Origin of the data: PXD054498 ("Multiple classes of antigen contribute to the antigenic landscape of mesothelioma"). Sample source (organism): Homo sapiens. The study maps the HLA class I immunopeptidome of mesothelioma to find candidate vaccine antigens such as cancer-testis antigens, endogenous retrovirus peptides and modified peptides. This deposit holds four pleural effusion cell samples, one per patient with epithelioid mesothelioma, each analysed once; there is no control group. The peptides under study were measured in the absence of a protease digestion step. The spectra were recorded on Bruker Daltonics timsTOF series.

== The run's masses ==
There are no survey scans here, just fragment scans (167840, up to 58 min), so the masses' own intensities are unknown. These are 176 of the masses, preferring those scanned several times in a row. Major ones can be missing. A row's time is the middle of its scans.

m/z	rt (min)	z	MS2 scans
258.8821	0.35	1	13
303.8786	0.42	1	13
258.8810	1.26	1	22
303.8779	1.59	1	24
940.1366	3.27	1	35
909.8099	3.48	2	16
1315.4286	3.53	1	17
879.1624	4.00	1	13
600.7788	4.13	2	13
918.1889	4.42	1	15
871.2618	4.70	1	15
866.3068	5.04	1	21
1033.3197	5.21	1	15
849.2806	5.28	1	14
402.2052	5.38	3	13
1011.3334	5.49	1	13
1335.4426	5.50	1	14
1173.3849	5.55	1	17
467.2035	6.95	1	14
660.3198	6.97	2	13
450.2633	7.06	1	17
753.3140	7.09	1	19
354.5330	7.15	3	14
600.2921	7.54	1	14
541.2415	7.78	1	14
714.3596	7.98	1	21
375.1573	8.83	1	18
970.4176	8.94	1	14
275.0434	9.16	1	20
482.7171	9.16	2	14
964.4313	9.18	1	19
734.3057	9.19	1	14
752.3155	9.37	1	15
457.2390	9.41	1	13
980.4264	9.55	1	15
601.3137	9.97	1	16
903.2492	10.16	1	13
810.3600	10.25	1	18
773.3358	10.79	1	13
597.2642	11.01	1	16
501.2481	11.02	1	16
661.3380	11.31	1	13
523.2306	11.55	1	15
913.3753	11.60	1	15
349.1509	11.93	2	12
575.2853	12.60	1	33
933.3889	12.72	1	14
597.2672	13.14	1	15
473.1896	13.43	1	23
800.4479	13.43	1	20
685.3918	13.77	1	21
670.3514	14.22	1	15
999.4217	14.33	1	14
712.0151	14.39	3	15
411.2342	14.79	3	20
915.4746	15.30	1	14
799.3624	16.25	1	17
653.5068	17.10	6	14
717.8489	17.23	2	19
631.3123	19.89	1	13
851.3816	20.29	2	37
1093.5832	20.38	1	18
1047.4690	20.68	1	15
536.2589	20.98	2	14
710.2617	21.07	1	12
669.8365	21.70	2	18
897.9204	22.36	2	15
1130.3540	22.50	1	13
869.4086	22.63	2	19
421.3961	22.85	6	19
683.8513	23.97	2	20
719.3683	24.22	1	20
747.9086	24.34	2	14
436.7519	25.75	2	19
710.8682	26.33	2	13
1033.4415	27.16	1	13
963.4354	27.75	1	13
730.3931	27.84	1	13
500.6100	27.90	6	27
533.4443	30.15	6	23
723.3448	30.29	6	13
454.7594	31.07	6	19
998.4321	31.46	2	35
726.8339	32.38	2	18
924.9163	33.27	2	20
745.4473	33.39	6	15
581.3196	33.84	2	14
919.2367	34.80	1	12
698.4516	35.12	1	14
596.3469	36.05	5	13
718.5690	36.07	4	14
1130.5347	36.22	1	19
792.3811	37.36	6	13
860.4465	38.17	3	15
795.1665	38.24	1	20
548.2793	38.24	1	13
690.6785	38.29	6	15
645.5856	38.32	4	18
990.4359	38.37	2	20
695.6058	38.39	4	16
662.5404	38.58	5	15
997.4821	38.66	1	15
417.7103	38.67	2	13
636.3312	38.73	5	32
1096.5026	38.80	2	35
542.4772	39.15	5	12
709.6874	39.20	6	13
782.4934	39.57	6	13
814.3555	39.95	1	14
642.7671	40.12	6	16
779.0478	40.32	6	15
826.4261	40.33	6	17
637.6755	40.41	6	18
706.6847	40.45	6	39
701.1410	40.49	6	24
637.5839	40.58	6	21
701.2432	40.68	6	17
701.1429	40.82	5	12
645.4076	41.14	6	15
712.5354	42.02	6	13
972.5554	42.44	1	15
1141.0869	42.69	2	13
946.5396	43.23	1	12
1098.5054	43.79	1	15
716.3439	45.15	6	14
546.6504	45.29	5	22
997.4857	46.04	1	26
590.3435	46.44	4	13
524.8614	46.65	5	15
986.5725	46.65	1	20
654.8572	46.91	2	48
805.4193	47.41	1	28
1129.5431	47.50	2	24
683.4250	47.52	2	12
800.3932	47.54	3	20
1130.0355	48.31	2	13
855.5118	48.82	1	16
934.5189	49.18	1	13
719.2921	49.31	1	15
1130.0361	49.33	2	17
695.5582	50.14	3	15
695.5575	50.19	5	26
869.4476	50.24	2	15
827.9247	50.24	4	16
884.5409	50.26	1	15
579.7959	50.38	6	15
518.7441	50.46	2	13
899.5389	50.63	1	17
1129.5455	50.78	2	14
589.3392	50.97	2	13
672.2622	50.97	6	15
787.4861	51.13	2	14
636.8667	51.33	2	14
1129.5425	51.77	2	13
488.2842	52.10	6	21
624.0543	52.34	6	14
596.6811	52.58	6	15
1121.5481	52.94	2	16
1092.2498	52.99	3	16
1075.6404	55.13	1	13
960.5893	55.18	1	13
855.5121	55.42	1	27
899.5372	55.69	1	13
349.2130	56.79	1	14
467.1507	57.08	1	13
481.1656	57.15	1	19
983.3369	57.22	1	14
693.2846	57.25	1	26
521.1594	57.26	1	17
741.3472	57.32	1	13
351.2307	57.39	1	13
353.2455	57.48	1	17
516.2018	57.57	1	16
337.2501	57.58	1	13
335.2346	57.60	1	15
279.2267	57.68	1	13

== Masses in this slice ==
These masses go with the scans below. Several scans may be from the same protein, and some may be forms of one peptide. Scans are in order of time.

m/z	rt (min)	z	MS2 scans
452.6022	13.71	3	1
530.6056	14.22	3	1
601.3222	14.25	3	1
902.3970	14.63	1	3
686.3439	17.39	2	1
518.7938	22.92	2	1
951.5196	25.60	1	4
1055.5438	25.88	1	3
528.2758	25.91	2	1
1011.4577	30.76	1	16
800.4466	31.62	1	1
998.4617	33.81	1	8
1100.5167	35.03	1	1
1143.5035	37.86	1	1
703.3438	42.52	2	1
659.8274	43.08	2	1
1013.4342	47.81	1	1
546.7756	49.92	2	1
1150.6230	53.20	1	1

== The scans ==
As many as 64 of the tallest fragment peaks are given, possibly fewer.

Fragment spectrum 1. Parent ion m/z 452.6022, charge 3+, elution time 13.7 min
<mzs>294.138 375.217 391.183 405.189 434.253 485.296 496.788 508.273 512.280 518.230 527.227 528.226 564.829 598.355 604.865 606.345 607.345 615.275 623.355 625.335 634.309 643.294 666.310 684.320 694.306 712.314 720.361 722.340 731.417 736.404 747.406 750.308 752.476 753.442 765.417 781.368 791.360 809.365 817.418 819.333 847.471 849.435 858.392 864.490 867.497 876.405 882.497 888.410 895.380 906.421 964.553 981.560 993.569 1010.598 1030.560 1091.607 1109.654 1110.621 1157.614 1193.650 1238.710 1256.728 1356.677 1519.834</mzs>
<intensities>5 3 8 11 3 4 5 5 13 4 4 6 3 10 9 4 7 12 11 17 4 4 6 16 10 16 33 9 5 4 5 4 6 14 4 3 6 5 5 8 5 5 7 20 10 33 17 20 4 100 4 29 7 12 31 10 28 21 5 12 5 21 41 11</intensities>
Matched peaks: 375.217 -> y3, 485.296 -> KVEK internal, 512.280 -> y4, 604.865 -> y10(2+), 607.345 -> y5-H2O, 731.417 -> b6, 736.404 -> y6-NH3, 753.442 -> y6, 864.490 -> y7-H2O, 882.497 -> y7, 964.553 -> b8-NH3, 981.560 -> b8, 1109.654 -> y9, 1110.621 -> b9, 1238.710 -> b10
Best match: FVKVEKIHEKV
Probability correct: 99%
Competing matches: none in contention

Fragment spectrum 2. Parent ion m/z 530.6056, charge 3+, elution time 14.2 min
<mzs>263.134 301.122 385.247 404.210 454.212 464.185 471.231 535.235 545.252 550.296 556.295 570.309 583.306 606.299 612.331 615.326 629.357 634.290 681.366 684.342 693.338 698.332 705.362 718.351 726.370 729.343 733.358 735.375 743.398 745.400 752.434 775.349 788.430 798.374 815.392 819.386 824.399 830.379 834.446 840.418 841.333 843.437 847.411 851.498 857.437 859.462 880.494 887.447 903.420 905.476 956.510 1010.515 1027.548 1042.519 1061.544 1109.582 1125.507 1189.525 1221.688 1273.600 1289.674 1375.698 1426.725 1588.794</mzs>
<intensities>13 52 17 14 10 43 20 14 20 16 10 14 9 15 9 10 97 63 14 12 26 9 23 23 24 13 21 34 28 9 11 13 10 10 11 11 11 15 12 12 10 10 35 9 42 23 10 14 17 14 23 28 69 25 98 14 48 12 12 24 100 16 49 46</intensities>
Matched peaks: 263.134 -> YV internal, 301.122 -> b2, 385.247 -> KKQ internal, 404.210 -> y3, 464.185 -> b3, 471.231 -> HYVA internal, 545.252 -> b4-H2O, 606.299 -> a5, 612.331 -> y5-NH3, 629.357 -> y5, 634.290 -> b5, 705.362 -> y12-NH3(2+), 726.370 -> y6-NH3, 733.358 -> b6, 743.398 -> y6, 830.379 -> b7-NH3, 840.418 -> y7-NH3, 847.411 -> b7, 857.437 -> y7, 956.510 -> y8, 1010.515 -> y9-NH3, 1027.548 -> y9, 1109.582 -> y10-NH3, 1289.674 -> y11, 1426.725 -> y12
Best match: YHYVAVNNPKKQE
Probability correct: 99%
Competing matches: none in contention

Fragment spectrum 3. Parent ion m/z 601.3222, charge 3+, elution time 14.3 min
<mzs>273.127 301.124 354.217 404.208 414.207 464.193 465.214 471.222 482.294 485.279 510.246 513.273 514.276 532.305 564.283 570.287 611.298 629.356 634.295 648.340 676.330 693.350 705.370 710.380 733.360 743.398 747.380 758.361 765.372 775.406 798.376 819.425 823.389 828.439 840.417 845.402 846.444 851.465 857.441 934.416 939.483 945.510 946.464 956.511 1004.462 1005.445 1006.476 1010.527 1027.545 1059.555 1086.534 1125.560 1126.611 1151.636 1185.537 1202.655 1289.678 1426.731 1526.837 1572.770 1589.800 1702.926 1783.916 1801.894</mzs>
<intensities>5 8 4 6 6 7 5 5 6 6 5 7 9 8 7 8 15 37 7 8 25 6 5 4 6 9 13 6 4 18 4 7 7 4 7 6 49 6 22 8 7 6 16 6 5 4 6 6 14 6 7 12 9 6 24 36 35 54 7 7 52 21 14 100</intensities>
Compared with scan 2, the neutral mass is about 212.15 Da heavier. The peaks in common include scan 2's y3, y5, y6, y7, y8, y9, y11 and y12. Shifted by that mass: scan 2's b2 to 513.273 (b4 here), b5 to 846.444 (b7 here), b6 to 945.510 (b8 here), b7 to 1059.555 (b9 here).
Matched peaks: 301.124 -> YH internal, 404.208 -> y3, 414.207 -> LYH internal, 464.193 -> YHY internal, 485.279 -> a4, 513.273 -> b4, 514.276 -> y9(2+), 532.305 -> y4, 629.356 -> y5, 743.398 -> y6, 775.406 -> b6, 828.439 -> b7-H2O, 840.417 -> y7-NH3, 846.444 -> b7, 857.441 -> y7, 939.483 -> y8-NH3, 945.510 -> b8, 956.511 -> y8, 1010.527 -> y9-NH3, 1027.545 -> y9, 1059.555 -> b9, 1126.611 -> y10, 1289.678 -> y11, 1426.731 -> y12, 1526.837 -> b13, 1572.770 -> y13-NH3, 1589.800 -> y13
Best match: VLYHYVAVNNPKKQE
Probability correct: 99%
Competing matches: none in contention
Likely co-fragmented peptide: QETSFTKEAY, charge 2, m/z 602.27; its peaks: 510.246 -> y4, 611.298 -> y5, 758.361 -> y6, 845.402 -> y7

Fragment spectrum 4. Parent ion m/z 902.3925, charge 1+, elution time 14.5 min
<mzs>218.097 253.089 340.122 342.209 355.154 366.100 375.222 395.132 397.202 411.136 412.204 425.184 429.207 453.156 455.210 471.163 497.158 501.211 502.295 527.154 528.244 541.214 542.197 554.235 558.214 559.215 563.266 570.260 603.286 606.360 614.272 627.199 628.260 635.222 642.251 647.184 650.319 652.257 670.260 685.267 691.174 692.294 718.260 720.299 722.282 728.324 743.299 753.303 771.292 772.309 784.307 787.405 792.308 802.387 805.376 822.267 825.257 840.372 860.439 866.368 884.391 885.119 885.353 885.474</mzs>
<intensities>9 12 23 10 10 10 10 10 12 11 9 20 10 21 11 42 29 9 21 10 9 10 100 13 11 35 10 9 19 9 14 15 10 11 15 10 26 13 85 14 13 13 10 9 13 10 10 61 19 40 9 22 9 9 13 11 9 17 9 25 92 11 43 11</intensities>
Matched peaks: 253.089 -> b2, 340.122 -> b3, 453.156 -> b4-H2O, 471.163 -> b4, 542.197 -> b5, 563.266 -> y5, 642.251 -> a6, 650.319 -> y6, 652.257 -> b6-H2O, 670.260 -> b6, 743.299 -> a7, 753.303 -> b7-H2O, 771.292 -> b7, 787.405 -> y7, 884.391 -> precursor-H2O, 885.353 -> precursor-NH3
Best match: DHSMAQTL
Probability correct: 99%
Competing matches: none in contention

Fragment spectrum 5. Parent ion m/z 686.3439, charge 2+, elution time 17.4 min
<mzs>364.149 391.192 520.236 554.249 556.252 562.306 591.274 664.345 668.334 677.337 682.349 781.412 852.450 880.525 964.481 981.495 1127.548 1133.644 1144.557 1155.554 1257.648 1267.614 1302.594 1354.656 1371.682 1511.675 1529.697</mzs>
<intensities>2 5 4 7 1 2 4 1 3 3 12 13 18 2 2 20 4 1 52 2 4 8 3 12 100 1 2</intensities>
Matched peaks: 364.149 -> YEA internal, 391.192 -> b3, 520.236 -> b4, 554.249 -> y4, 591.274 -> b5, 664.345 -> y5-H2O, 677.337 -> precursor-H2O(2+), 682.349 -> y5, 781.412 -> y6, 852.450 -> y7, 964.481 -> b8-NH3, 981.495 -> b8, 1144.557 -> y9, 1257.648 -> y10, 1371.682 -> precursor
Best match: NIYEAVKYSER
Probability correct: 99%
Competing matches: none in contention

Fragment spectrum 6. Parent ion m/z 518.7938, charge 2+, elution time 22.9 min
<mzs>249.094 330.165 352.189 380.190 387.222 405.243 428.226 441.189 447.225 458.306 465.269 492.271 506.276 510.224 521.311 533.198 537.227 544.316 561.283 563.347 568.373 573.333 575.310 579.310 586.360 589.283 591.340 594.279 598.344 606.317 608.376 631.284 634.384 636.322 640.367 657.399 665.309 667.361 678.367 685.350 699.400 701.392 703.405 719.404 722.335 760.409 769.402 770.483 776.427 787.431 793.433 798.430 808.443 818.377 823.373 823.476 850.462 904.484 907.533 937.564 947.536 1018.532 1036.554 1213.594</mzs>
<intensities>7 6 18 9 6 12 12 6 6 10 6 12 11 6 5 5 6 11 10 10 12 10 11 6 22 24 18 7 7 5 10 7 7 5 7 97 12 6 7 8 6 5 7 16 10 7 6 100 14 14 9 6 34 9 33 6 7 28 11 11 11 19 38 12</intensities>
Matched peaks: 249.094 -> b2-H2O, 352.189 -> a3, 380.190 -> b3, 458.306 -> y4, 561.283 -> b5-H2O, 586.360 -> y5, 640.367 -> y6-NH3, 657.399 -> y6, 770.483 -> y7, 907.533 -> y8
Best match: EHIAQGLRL
Probability correct: 99%
Competing matches: none in contention

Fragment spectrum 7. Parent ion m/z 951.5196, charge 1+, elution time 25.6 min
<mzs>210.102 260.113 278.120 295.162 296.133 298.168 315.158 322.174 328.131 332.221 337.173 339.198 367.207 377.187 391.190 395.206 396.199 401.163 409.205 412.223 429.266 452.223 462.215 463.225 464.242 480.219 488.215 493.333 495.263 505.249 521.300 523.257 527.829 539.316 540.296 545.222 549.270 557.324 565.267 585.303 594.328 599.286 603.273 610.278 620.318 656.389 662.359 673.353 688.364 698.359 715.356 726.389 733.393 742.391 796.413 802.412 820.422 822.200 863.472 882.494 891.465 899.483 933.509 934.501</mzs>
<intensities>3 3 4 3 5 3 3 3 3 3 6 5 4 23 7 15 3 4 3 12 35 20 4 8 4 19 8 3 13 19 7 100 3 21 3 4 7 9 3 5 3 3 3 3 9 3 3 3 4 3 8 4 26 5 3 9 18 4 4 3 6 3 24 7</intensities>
Matched peaks: 296.133 -> b3, 298.168 -> PLS internal, 315.158 -> SVQ internal, 339.198 -> QPL internal, 367.207 -> a4, 377.187 -> b4-H2O, 395.206 -> b4, 429.266 -> y4, 452.223 -> HSVQ internal, 495.263 -> a5, 505.249 -> b5-H2O, 523.257 -> b5, 539.316 -> y5-H2O, 540.296 -> y5-NH3, 557.324 -> y5, 620.318 -> b6, 656.389 -> y6, 726.389 -> y7-NH3, 733.393 -> b7, 802.412 -> b8-H2O, 820.422 -> b8, 933.509 -> precursor-H2O, 934.501 -> precursor-NH3
Best match: AHSVQPLSL
Probability correct: 99%
Competing matches: none in contention

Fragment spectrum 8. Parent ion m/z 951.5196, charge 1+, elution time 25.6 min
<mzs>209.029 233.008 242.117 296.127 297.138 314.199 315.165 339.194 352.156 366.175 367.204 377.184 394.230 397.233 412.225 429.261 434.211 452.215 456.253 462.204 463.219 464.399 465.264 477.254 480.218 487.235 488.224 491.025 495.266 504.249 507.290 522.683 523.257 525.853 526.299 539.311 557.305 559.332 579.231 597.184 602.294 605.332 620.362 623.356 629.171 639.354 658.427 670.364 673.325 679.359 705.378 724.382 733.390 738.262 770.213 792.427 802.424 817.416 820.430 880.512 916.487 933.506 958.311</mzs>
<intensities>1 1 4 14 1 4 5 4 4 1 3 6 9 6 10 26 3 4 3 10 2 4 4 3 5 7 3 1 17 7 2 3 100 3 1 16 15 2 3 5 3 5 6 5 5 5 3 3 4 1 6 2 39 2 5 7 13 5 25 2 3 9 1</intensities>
The same precursor as scan 7 and at about the same time. The peaks in common include that scan's b3, b5, b7, b8 and y4.
Matched peaks: 296.127 -> b3, 314.199 -> y3-H2O, 315.165 -> SVQ internal, 339.194 -> QPL internal, 377.184 -> b4-H2O, 429.261 -> y4, 452.215 -> HSVQ internal, 495.266 -> a5, 523.257 -> b5, 539.311 -> y5-H2O, 557.305 -> y5, 602.294 -> b6-H2O, 639.354 -> y6-NH3, 733.390 -> b7, 792.427 -> a8, 802.424 -> b8-H2O, 820.430 -> b8, 880.512 -> y8, 933.506 -> precursor-H2O
Best match: AHSVQPLSL
Probability correct: 99%
Competing matches: none in contention

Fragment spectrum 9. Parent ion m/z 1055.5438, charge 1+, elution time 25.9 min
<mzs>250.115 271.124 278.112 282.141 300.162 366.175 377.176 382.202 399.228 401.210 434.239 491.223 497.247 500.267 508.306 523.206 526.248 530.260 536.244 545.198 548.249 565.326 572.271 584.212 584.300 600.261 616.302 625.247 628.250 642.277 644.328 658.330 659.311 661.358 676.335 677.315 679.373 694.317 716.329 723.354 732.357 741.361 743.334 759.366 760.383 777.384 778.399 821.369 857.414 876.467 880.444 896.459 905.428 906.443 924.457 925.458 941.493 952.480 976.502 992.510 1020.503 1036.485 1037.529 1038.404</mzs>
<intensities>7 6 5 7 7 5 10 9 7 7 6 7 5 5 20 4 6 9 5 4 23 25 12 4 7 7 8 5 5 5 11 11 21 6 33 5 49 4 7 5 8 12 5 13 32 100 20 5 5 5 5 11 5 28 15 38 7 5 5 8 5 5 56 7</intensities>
Matched peaks: 250.115 -> a2, 278.112 -> b2, 300.162 -> NGK internal, 377.176 -> b3, 399.228 -> VNGK internal, 401.210 -> NGKT internal, 434.239 -> GKTF internal, 491.223 -> b4, 508.306 -> y4, 548.249 -> b5, 565.326 -> y5, 658.330 -> b6-H2O, 659.311 -> b6-NH3, 661.358 -> y6-H2O, 676.335 -> b6, 679.373 -> y6, 759.366 -> b7-H2O, 760.383 -> b7-NH3, 777.384 -> b7, 778.399 -> b7 M+1, 896.459 -> a8, 906.443 -> b8-H2O, 924.457 -> b8, 941.493 -> y8, 1037.529 -> precursor-H2O
Best match: NYVNGKTFL
Probability correct: 99%
Competing matches: none in contention

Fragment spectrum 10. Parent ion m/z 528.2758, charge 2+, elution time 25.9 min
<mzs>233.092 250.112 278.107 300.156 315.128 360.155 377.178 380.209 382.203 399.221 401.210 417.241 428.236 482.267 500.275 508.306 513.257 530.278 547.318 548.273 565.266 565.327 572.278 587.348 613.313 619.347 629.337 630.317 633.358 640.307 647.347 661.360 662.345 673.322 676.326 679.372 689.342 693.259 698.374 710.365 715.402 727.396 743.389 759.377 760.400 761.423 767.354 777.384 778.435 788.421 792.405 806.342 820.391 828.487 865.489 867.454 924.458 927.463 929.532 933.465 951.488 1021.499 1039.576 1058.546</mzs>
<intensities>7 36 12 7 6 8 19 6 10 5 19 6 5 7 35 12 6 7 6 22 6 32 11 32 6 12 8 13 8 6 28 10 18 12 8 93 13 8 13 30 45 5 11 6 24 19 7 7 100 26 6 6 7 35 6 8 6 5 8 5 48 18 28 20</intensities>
The same neutral mass as scan 9, at another charge and at about the same time. The peaks in common include that scan's b2, b3, b6, b7, b8, y4, y5 and y6.
Matched peaks: 250.112 -> a2, 278.107 -> b2, 360.155 -> b3-NH3, 377.178 -> b3, 380.209 -> y3, 401.210 -> NGKT internal, 508.306 -> y4, 547.318 -> y5-H2O, 565.327 -> y5, 661.360 -> y6-H2O, 662.345 -> y6-NH3, 676.326 -> b6, 679.372 -> y6, 759.377 -> b7-H2O, 760.400 -> y7-H2O, 761.423 -> y7-NH3, 777.384 -> b7, 778.435 -> y7, 924.458 -> b8
Best match: NYVNGKTFL
Probability correct: 99%
Competing matches: none in contention

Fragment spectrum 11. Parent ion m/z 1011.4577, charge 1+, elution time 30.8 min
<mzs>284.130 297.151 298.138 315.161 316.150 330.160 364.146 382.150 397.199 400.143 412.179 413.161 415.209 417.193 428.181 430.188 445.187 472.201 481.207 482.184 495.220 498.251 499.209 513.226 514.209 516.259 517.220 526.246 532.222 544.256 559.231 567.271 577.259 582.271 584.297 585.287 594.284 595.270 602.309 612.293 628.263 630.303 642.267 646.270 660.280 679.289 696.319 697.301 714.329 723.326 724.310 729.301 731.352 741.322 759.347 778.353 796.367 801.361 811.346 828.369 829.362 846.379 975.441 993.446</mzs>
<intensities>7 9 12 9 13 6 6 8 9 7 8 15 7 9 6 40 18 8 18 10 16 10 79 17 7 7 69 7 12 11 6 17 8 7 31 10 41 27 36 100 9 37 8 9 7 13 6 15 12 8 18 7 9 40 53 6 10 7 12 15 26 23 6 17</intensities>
Matched peaks: 298.138 -> TVD-H2O internal, 315.161 -> b3, 316.150 -> TVD internal, 330.160 -> SIE internal, 364.146 -> y3-H2O, 382.150 -> y3, 412.179 -> b4-H2O, 413.161 -> b4-NH3, 415.209 -> VDSI internal, 417.193 -> SIES internal, 430.188 -> b4, 445.187 -> DSIE internal, 499.209 -> b5-H2O, 517.220 -> b5, 582.271 -> y5, 602.309 -> a6, 612.293 -> b6-H2O, 630.303 -> b6, 679.289 -> y6-H2O, 697.301 -> y6, 731.352 -> a7, 741.322 -> b7-H2O, 759.347 -> b7, 778.353 -> y7-H2O, 796.367 -> y7, 828.369 -> b8-H2O, 829.362 -> b8-NH3, 846.379 -> b8, 993.446 -> precursor-H2O
Best match: NTVDSIESF
Probability correct: 99%
Competing matches: none in contention

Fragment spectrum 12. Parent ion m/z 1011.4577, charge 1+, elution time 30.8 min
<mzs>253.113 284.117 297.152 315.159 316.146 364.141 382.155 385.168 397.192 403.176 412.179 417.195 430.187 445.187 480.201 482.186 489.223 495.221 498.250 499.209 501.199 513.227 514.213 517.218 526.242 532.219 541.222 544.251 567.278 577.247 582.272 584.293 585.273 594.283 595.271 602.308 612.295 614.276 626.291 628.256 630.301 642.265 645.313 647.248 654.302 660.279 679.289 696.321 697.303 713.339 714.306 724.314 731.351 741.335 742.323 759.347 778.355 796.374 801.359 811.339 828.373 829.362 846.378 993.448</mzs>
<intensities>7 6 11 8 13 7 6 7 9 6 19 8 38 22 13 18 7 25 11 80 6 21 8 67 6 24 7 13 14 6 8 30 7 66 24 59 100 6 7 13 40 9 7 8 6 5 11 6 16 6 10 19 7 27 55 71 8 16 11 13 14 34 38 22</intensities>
Same precursor as scan 11 and at about the same time. Shared peaks include that scan's b5, b6, b7, b8, y3, y5, y6 and y7.
Matched peaks: 253.113 -> y2, 315.159 -> b3, 316.146 -> TVD internal, 364.141 -> y3-H2O, 382.155 -> y3, 403.176 -> TVDS internal, 412.179 -> b4-H2O, 417.195 -> SIES internal, 430.187 -> b4, 445.187 -> DSIE internal, 489.223 -> a5, 495.221 -> y4, 499.209 -> b5-H2O, 517.218 -> b5, 582.272 -> y5, 602.308 -> a6, 612.295 -> b6-H2O, 630.301 -> b6, 679.289 -> y6-H2O, 697.303 -> y6, 731.351 -> a7, 741.335 -> b7-H2O, 742.323 -> b7-NH3, 759.347 -> b7, 778.355 -> y7-H2O, 796.374 -> y7, 828.373 -> b8-H2O, 829.362 -> b8-NH3, 846.378 -> b8, 993.448 -> precursor-H2O
Best match: NTVDSIESF
Probability correct: 99%
Competing matches: none in contention

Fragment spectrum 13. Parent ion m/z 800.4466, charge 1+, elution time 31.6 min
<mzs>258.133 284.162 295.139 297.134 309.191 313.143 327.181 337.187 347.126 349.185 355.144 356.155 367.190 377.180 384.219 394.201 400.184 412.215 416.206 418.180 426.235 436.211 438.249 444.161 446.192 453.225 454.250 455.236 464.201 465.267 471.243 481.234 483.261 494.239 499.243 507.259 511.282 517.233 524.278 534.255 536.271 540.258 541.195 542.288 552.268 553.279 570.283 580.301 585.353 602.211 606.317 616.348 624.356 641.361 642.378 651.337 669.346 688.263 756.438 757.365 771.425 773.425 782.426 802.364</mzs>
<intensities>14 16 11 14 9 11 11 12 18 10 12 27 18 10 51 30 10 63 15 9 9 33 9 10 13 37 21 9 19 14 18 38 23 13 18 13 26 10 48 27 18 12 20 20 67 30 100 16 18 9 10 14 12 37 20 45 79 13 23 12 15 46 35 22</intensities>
Matched peaks: 284.162 -> PVS internal, 295.139 -> b4-H2O, 313.143 -> b4, 384.219 -> a5, 394.201 -> b5-H2O, 412.215 -> b5, 471.243 -> a6, 481.234 -> b6-H2O, 499.243 -> b6, 542.288 -> a7, 552.268 -> b7-H2O, 553.279 -> b7-H2O M+1, 570.283 -> b7, 585.353 -> y6, 624.356 -> y7-H2O, 641.361 -> a8, 642.378 -> y7, 651.337 -> b8-H2O, 669.346 -> b8, 782.426 -> precursor-H2O
Best match: SAGPVSAVL
Probability correct: 98%
Competing matches: none in contention

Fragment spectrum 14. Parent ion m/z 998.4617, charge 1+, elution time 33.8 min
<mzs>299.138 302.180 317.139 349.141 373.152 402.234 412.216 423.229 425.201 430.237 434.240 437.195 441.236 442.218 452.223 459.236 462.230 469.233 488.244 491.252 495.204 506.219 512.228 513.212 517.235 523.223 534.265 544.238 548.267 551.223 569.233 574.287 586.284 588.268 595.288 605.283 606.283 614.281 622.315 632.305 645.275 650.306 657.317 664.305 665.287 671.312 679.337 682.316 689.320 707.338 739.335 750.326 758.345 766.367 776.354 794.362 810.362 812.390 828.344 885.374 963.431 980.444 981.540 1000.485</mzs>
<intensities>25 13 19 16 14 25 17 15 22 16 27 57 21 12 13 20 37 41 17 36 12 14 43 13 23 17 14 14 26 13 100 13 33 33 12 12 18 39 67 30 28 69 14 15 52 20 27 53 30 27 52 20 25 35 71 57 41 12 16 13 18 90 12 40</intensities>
Matched peaks: 317.139 -> b4, 349.141 -> y3, 402.234 -> a5, 412.216 -> b5-H2O, 430.237 -> b5, 469.233 -> b6-H2O, 512.228 -> y4, 551.223 -> y5-H2O, 569.233 -> y5, 622.315 -> a7, 632.305 -> b7-H2O, 650.306 -> b7, 664.305 -> y6-H2O, 679.337 -> a8, 682.316 -> y6, 689.320 -> b8-H2O, 707.338 -> b8, 739.335 -> y7, 766.367 -> a9, 776.354 -> b9-H2O, 794.362 -> b9, 810.362 -> y8, 980.444 -> precursor-H2O
Best match: STAGLGYGSW
Probability correct: 90%
Competing matches: none in contention
Likely co-fragmented peptide: IGYPMPTGY, charge 1, m/z 998.46; its peaks: 437.195 -> y4, 665.287 -> y6, 828.344 -> y7, 885.374 -> y8

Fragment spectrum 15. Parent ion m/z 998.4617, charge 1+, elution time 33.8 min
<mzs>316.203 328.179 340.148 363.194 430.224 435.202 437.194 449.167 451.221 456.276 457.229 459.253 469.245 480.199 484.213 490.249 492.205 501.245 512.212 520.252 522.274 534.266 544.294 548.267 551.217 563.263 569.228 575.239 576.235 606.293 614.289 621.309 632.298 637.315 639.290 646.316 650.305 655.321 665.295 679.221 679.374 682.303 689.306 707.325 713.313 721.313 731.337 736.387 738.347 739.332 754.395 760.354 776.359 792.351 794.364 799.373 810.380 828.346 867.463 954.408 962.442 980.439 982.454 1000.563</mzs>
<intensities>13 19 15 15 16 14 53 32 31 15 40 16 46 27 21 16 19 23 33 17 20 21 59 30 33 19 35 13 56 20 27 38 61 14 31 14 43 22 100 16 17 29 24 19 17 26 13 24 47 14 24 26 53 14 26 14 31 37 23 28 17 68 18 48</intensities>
The same precursor as scan 14 and at about the same time. Recurring here: that scan's b7, b8, b9, y5, y6, y7 and y8.
Matched peaks: 430.224 -> b5, 512.212 -> y4, 551.217 -> y5-H2O, 569.228 -> y5, 632.298 -> b7-H2O, 650.305 -> b7, 682.303 -> y6, 689.306 -> b8-H2O, 707.325 -> b8, 721.313 -> y7-H2O, 739.332 -> y7, 776.359 -> b9-H2O, 792.351 -> y8-H2O, 794.364 -> b9, 810.380 -> y8, 980.439 -> precursor-H2O
Best match: STAGLGYGSW
Probability correct: 90%
Competing matches: none in contention
Likely co-fragmented peptide: IGYPMPTGY, charge 1, m/z 998.46; its peaks: 340.148 -> y3, 437.194 -> y4, 665.295 -> y6, 760.354 -> b7, 828.346 -> y7

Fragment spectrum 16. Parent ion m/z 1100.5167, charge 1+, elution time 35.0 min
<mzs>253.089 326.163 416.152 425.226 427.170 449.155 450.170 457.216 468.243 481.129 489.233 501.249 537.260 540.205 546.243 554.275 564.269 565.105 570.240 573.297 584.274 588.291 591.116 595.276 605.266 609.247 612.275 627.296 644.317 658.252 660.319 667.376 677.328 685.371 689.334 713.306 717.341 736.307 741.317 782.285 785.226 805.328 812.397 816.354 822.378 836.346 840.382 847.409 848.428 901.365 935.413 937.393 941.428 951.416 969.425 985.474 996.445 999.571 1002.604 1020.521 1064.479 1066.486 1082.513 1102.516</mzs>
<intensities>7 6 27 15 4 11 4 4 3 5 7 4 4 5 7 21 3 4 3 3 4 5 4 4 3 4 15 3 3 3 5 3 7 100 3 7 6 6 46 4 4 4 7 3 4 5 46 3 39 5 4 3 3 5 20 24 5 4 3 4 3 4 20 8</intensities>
Matched peaks: 253.089 -> b2, 326.163 -> PVE internal, 416.152 -> b3, 489.233 -> YPVE internal, 554.275 -> PVEVE internal, 584.274 -> a5, 612.275 -> b5, 667.376 -> y6-H2O, 685.371 -> y6, 741.317 -> b6, 812.397 -> a7, 822.378 -> b7-H2O, 840.382 -> b7, 848.428 -> y7, 941.428 -> a8, 951.416 -> b8-H2O, 969.425 -> b8, 985.474 -> y8, 1082.513 -> precursor-H2O
Best match: DHYPVEVEL
Probability correct: 99%
Competing matches: none in contention

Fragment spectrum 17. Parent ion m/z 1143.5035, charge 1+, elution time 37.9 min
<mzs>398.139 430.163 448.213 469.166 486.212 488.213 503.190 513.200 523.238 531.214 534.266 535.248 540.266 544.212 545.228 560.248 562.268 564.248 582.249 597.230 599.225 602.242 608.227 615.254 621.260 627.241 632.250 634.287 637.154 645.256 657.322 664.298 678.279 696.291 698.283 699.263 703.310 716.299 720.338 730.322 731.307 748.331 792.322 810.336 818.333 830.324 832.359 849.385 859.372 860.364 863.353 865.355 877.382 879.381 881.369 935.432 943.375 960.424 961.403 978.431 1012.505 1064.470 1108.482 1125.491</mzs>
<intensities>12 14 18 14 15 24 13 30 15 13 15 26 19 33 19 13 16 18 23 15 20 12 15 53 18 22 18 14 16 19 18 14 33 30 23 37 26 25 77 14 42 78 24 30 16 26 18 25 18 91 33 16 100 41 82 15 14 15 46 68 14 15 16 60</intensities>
Matched peaks: 430.163 -> GGWE internal, 448.213 -> b4, 488.213 -> b5-NH3, 545.228 -> b6-NH3, 582.249 -> y4, 621.260 -> y5-H2O, 678.279 -> y6-H2O, 696.291 -> y6, 720.338 -> a7, 730.322 -> b7-H2O, 731.307 -> b7-NH3, 748.331 -> b7, 792.322 -> y7-H2O, 810.336 -> y7, 849.385 -> a8, 859.372 -> b8-H2O, 863.353 -> y8-H2O, 877.382 -> b8, 881.369 -> y8, 960.424 -> b9-H2O, 961.403 -> b9-NH3, 978.431 -> b9, 1125.491 -> precursor-H2O
Best match: YVANGGWETF
Probability correct: 99%
Competing matches: none in contention

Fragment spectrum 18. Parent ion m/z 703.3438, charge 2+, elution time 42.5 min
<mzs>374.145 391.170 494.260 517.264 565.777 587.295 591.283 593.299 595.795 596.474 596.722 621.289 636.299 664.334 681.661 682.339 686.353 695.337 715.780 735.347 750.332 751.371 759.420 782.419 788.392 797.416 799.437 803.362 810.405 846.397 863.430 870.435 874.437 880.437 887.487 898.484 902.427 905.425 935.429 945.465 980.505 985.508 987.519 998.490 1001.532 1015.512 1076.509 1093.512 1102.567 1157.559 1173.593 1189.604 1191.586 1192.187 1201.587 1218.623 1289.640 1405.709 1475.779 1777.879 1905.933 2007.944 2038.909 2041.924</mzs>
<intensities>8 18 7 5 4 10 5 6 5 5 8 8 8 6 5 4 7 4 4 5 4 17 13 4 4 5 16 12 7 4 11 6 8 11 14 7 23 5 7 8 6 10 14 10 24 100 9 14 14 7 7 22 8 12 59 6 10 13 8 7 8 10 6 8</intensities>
Matched peaks: 391.170 -> y2, 759.420 -> y5, 803.362 -> b7, 870.435 -> y6-NH3, 874.437 -> a8, 887.487 -> y6, 902.427 -> b8, 987.519 -> a9, 998.490 -> b9-NH3, 1001.532 -> y7, 1015.512 -> b9, 1102.567 -> y8, 1173.593 -> a10, 1189.604 -> y9, 1201.587 -> b10
Best match: SESTNQRVLWW
Probability correct: 99%
Competing matches: none in contention

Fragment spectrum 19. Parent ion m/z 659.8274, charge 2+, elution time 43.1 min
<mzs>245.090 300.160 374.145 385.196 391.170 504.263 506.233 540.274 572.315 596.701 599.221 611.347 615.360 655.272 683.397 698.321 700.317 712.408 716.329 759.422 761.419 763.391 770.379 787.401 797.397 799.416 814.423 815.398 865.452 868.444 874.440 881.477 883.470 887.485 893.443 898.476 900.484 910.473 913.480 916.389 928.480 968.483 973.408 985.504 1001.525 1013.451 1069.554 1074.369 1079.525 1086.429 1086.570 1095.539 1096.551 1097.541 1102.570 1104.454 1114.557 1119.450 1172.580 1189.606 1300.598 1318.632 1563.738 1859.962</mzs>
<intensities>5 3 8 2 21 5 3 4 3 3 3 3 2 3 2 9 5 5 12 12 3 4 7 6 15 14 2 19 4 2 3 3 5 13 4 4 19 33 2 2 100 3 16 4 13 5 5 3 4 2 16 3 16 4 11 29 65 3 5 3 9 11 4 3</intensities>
Compared with scan 18, this peptide measures about 87.03 Da lighter. Recurring here: that scan's y2, y5, y6, y7, y8 and y9. Moved by the same mass: that scan's b7 to 716.329 (b6 here), b8 to 815.398 (b7 here), b9 to 928.480 (b8 here), b10 to 1114.557 (b9 here).
Matched peaks: 391.170 -> y2, 504.263 -> y3, 698.321 -> b6-H2O, 716.329 -> b6, 759.422 -> y5, 787.401 -> a7, 815.398 -> b7, 887.485 -> y6, 900.484 -> a8, 910.473 -> b8-H2O, 928.480 -> b8, 1001.525 -> y7, 1086.570 -> a9, 1096.551 -> b9-H2O, 1097.541 -> b9-NH3, 1102.570 -> y8, 1114.557 -> b9, 1172.580 -> y9-NH3, 1189.606 -> y9, 1318.632 -> precursor
Best match: ESTNQRVLWW
Probability correct: 99%
Competing matches: none in contention

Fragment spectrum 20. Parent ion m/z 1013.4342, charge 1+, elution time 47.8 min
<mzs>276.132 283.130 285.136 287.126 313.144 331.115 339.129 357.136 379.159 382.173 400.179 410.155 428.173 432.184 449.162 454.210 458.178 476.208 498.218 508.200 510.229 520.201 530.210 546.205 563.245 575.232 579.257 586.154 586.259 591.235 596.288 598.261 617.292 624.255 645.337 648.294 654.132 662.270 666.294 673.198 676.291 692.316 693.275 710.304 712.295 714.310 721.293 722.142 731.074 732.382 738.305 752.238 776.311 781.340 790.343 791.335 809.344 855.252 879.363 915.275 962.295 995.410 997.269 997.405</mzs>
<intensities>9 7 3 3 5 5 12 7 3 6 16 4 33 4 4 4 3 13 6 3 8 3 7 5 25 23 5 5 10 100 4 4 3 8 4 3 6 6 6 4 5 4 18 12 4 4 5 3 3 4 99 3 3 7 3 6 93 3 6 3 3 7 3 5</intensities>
Matched peaks: 276.132 -> y2, 313.144 -> PSGA internal, 339.129 -> b4-H2O, 357.136 -> b4, 379.159 -> SGAY internal, 382.173 -> AYF internal, 400.179 -> a5, 428.173 -> b5, 476.208 -> PSGAY internal, 563.245 -> a6, 586.259 -> y4, 591.235 -> b6, 710.304 -> a7, 714.310 -> y6, 738.305 -> b7, 781.340 -> a8, 791.335 -> b8-H2O, 809.344 -> b8, 995.410 -> precursor-H2O
Best match: DPSGAYFAW
Probability correct: 95%
Competing matches: none in contention

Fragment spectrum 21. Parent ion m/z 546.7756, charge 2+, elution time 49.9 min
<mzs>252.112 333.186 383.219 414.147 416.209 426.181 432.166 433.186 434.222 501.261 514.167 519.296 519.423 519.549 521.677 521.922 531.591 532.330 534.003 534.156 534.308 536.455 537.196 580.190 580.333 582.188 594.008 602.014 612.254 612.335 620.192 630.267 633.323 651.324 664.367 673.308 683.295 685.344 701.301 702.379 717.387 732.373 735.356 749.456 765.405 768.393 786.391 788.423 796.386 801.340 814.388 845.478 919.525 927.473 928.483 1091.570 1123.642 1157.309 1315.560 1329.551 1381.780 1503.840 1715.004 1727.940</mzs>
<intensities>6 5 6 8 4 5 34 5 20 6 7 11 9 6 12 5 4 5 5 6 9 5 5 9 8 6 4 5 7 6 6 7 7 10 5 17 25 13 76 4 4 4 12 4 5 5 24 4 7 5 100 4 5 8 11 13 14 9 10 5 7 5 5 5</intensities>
Matched peaks: none
Best match: not identified

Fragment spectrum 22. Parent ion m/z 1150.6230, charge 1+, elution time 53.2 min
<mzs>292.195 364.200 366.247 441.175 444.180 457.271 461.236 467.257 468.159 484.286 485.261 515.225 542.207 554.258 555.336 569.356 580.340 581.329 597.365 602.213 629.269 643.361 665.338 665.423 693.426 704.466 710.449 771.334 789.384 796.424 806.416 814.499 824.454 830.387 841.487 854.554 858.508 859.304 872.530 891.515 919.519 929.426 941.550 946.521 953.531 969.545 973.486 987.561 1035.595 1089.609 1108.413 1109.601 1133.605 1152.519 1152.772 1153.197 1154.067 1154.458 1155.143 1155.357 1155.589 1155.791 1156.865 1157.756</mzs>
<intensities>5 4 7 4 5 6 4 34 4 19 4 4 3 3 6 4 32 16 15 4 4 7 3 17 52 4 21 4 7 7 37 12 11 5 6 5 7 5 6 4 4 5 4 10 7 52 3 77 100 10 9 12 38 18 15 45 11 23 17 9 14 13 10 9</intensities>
Matched peaks: 441.175 -> y3, 467.257 -> b4-NH3, 484.286 -> b4, 554.258 -> y4, 580.340 -> b5-NH3, 597.365 -> b5, 693.426 -> b6-NH3, 710.449 -> b6, 806.416 -> y6-NH3, 824.454 -> b7-NH3, 841.487 -> b7, 941.550 -> a8, 969.545 -> b8, 1035.595 -> y8
Best match: DVIRLIMQY
Probability correct: 99%
Competing matches: none in contention

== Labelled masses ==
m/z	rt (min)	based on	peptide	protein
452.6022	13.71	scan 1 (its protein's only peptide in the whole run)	FVKVEKIHEKV	CKAP4 (rests on one peptide)
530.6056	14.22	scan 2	YHYVAVNNPKKQE	OST4
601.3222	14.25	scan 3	VLYHYVAVNNPKKQE	OST4
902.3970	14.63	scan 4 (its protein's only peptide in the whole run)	DHSMAQTL	MEI1 (rests on one peptide)
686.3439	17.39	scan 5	NIYEAVKYSER	ELP3
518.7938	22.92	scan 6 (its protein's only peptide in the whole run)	EHIAQGLRL	BTK (rests on one peptide)
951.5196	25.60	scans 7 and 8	AHSVQPLSL	DNASE1L1
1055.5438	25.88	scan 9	NYVNGKTFL	PSMA2
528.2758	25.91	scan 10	NYVNGKTFL	PSMA2
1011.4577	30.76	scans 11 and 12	NTVDSIESF	SMU1
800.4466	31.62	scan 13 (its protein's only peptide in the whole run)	SAGPVSAVL	CXCL6 (rests on one peptide)
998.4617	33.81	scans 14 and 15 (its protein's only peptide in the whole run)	STAGLGYGSW	BTK (rests on one peptide)
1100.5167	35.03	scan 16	DHYPVEVEL	DNASE1L1
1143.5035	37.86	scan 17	YVANGGWETF	ELP3
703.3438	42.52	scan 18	SESTNQRVLWW	TMED9 (or a close relative)
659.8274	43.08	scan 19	ESTNQRVLWW	TMED9 (or a close relative)
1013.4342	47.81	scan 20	DPSGAYFAW	PSMA2
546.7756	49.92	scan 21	unknown	-
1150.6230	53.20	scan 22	DVIRLIMQY	SMU1

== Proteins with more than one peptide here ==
- Scans 2 and 3: 2 peptides of Dolichyl-diphosphooligosaccharide--protein glycosyltransferase subunit 4 (OST4, P0C6T2). These scans cover residues 23-37 of its 37 residues.
- Scans 5 and 17: 2 peptides of Elongator complex protein 3 (ELP3, Q9H9T3). These scans cover residues 200-210 and 427-436 of its 547 residues.
- Scans 6, 14 and 15: 2 peptides of Tyrosine-protein kinase BTK (BTK, Q06187). These scans cover residues 386-395 and 608-616 of its 659 residues.
- Scans 7, 8 and 16: 2 peptides of Deoxyribonuclease-1-like 1 (DNASE1L1, P49184). These scans cover residues 264-272 and 277-285 of its 302 residues.
- Scans 9, 10 and 20: 2 peptides of Proteasome subunit alpha type-2 (PSMA2, P25787). These scans cover residues 150-158 and 166-174 of its 234 residues.
- Scans 11, 12 and 22: 2 peptides of WD40 repeat-containing protein SMU1 (SMU1, Q2TAY7). These scans cover residues 9-17 and 39-47 of its 513 residues.
- Scans 18 and 19: 2 peptides of Transmembrane emp24 domain-containing protein 9 (TMED9, Q9BVK6). These scans cover residues 196-206 of its 235 residues. Each could also come from a close relative.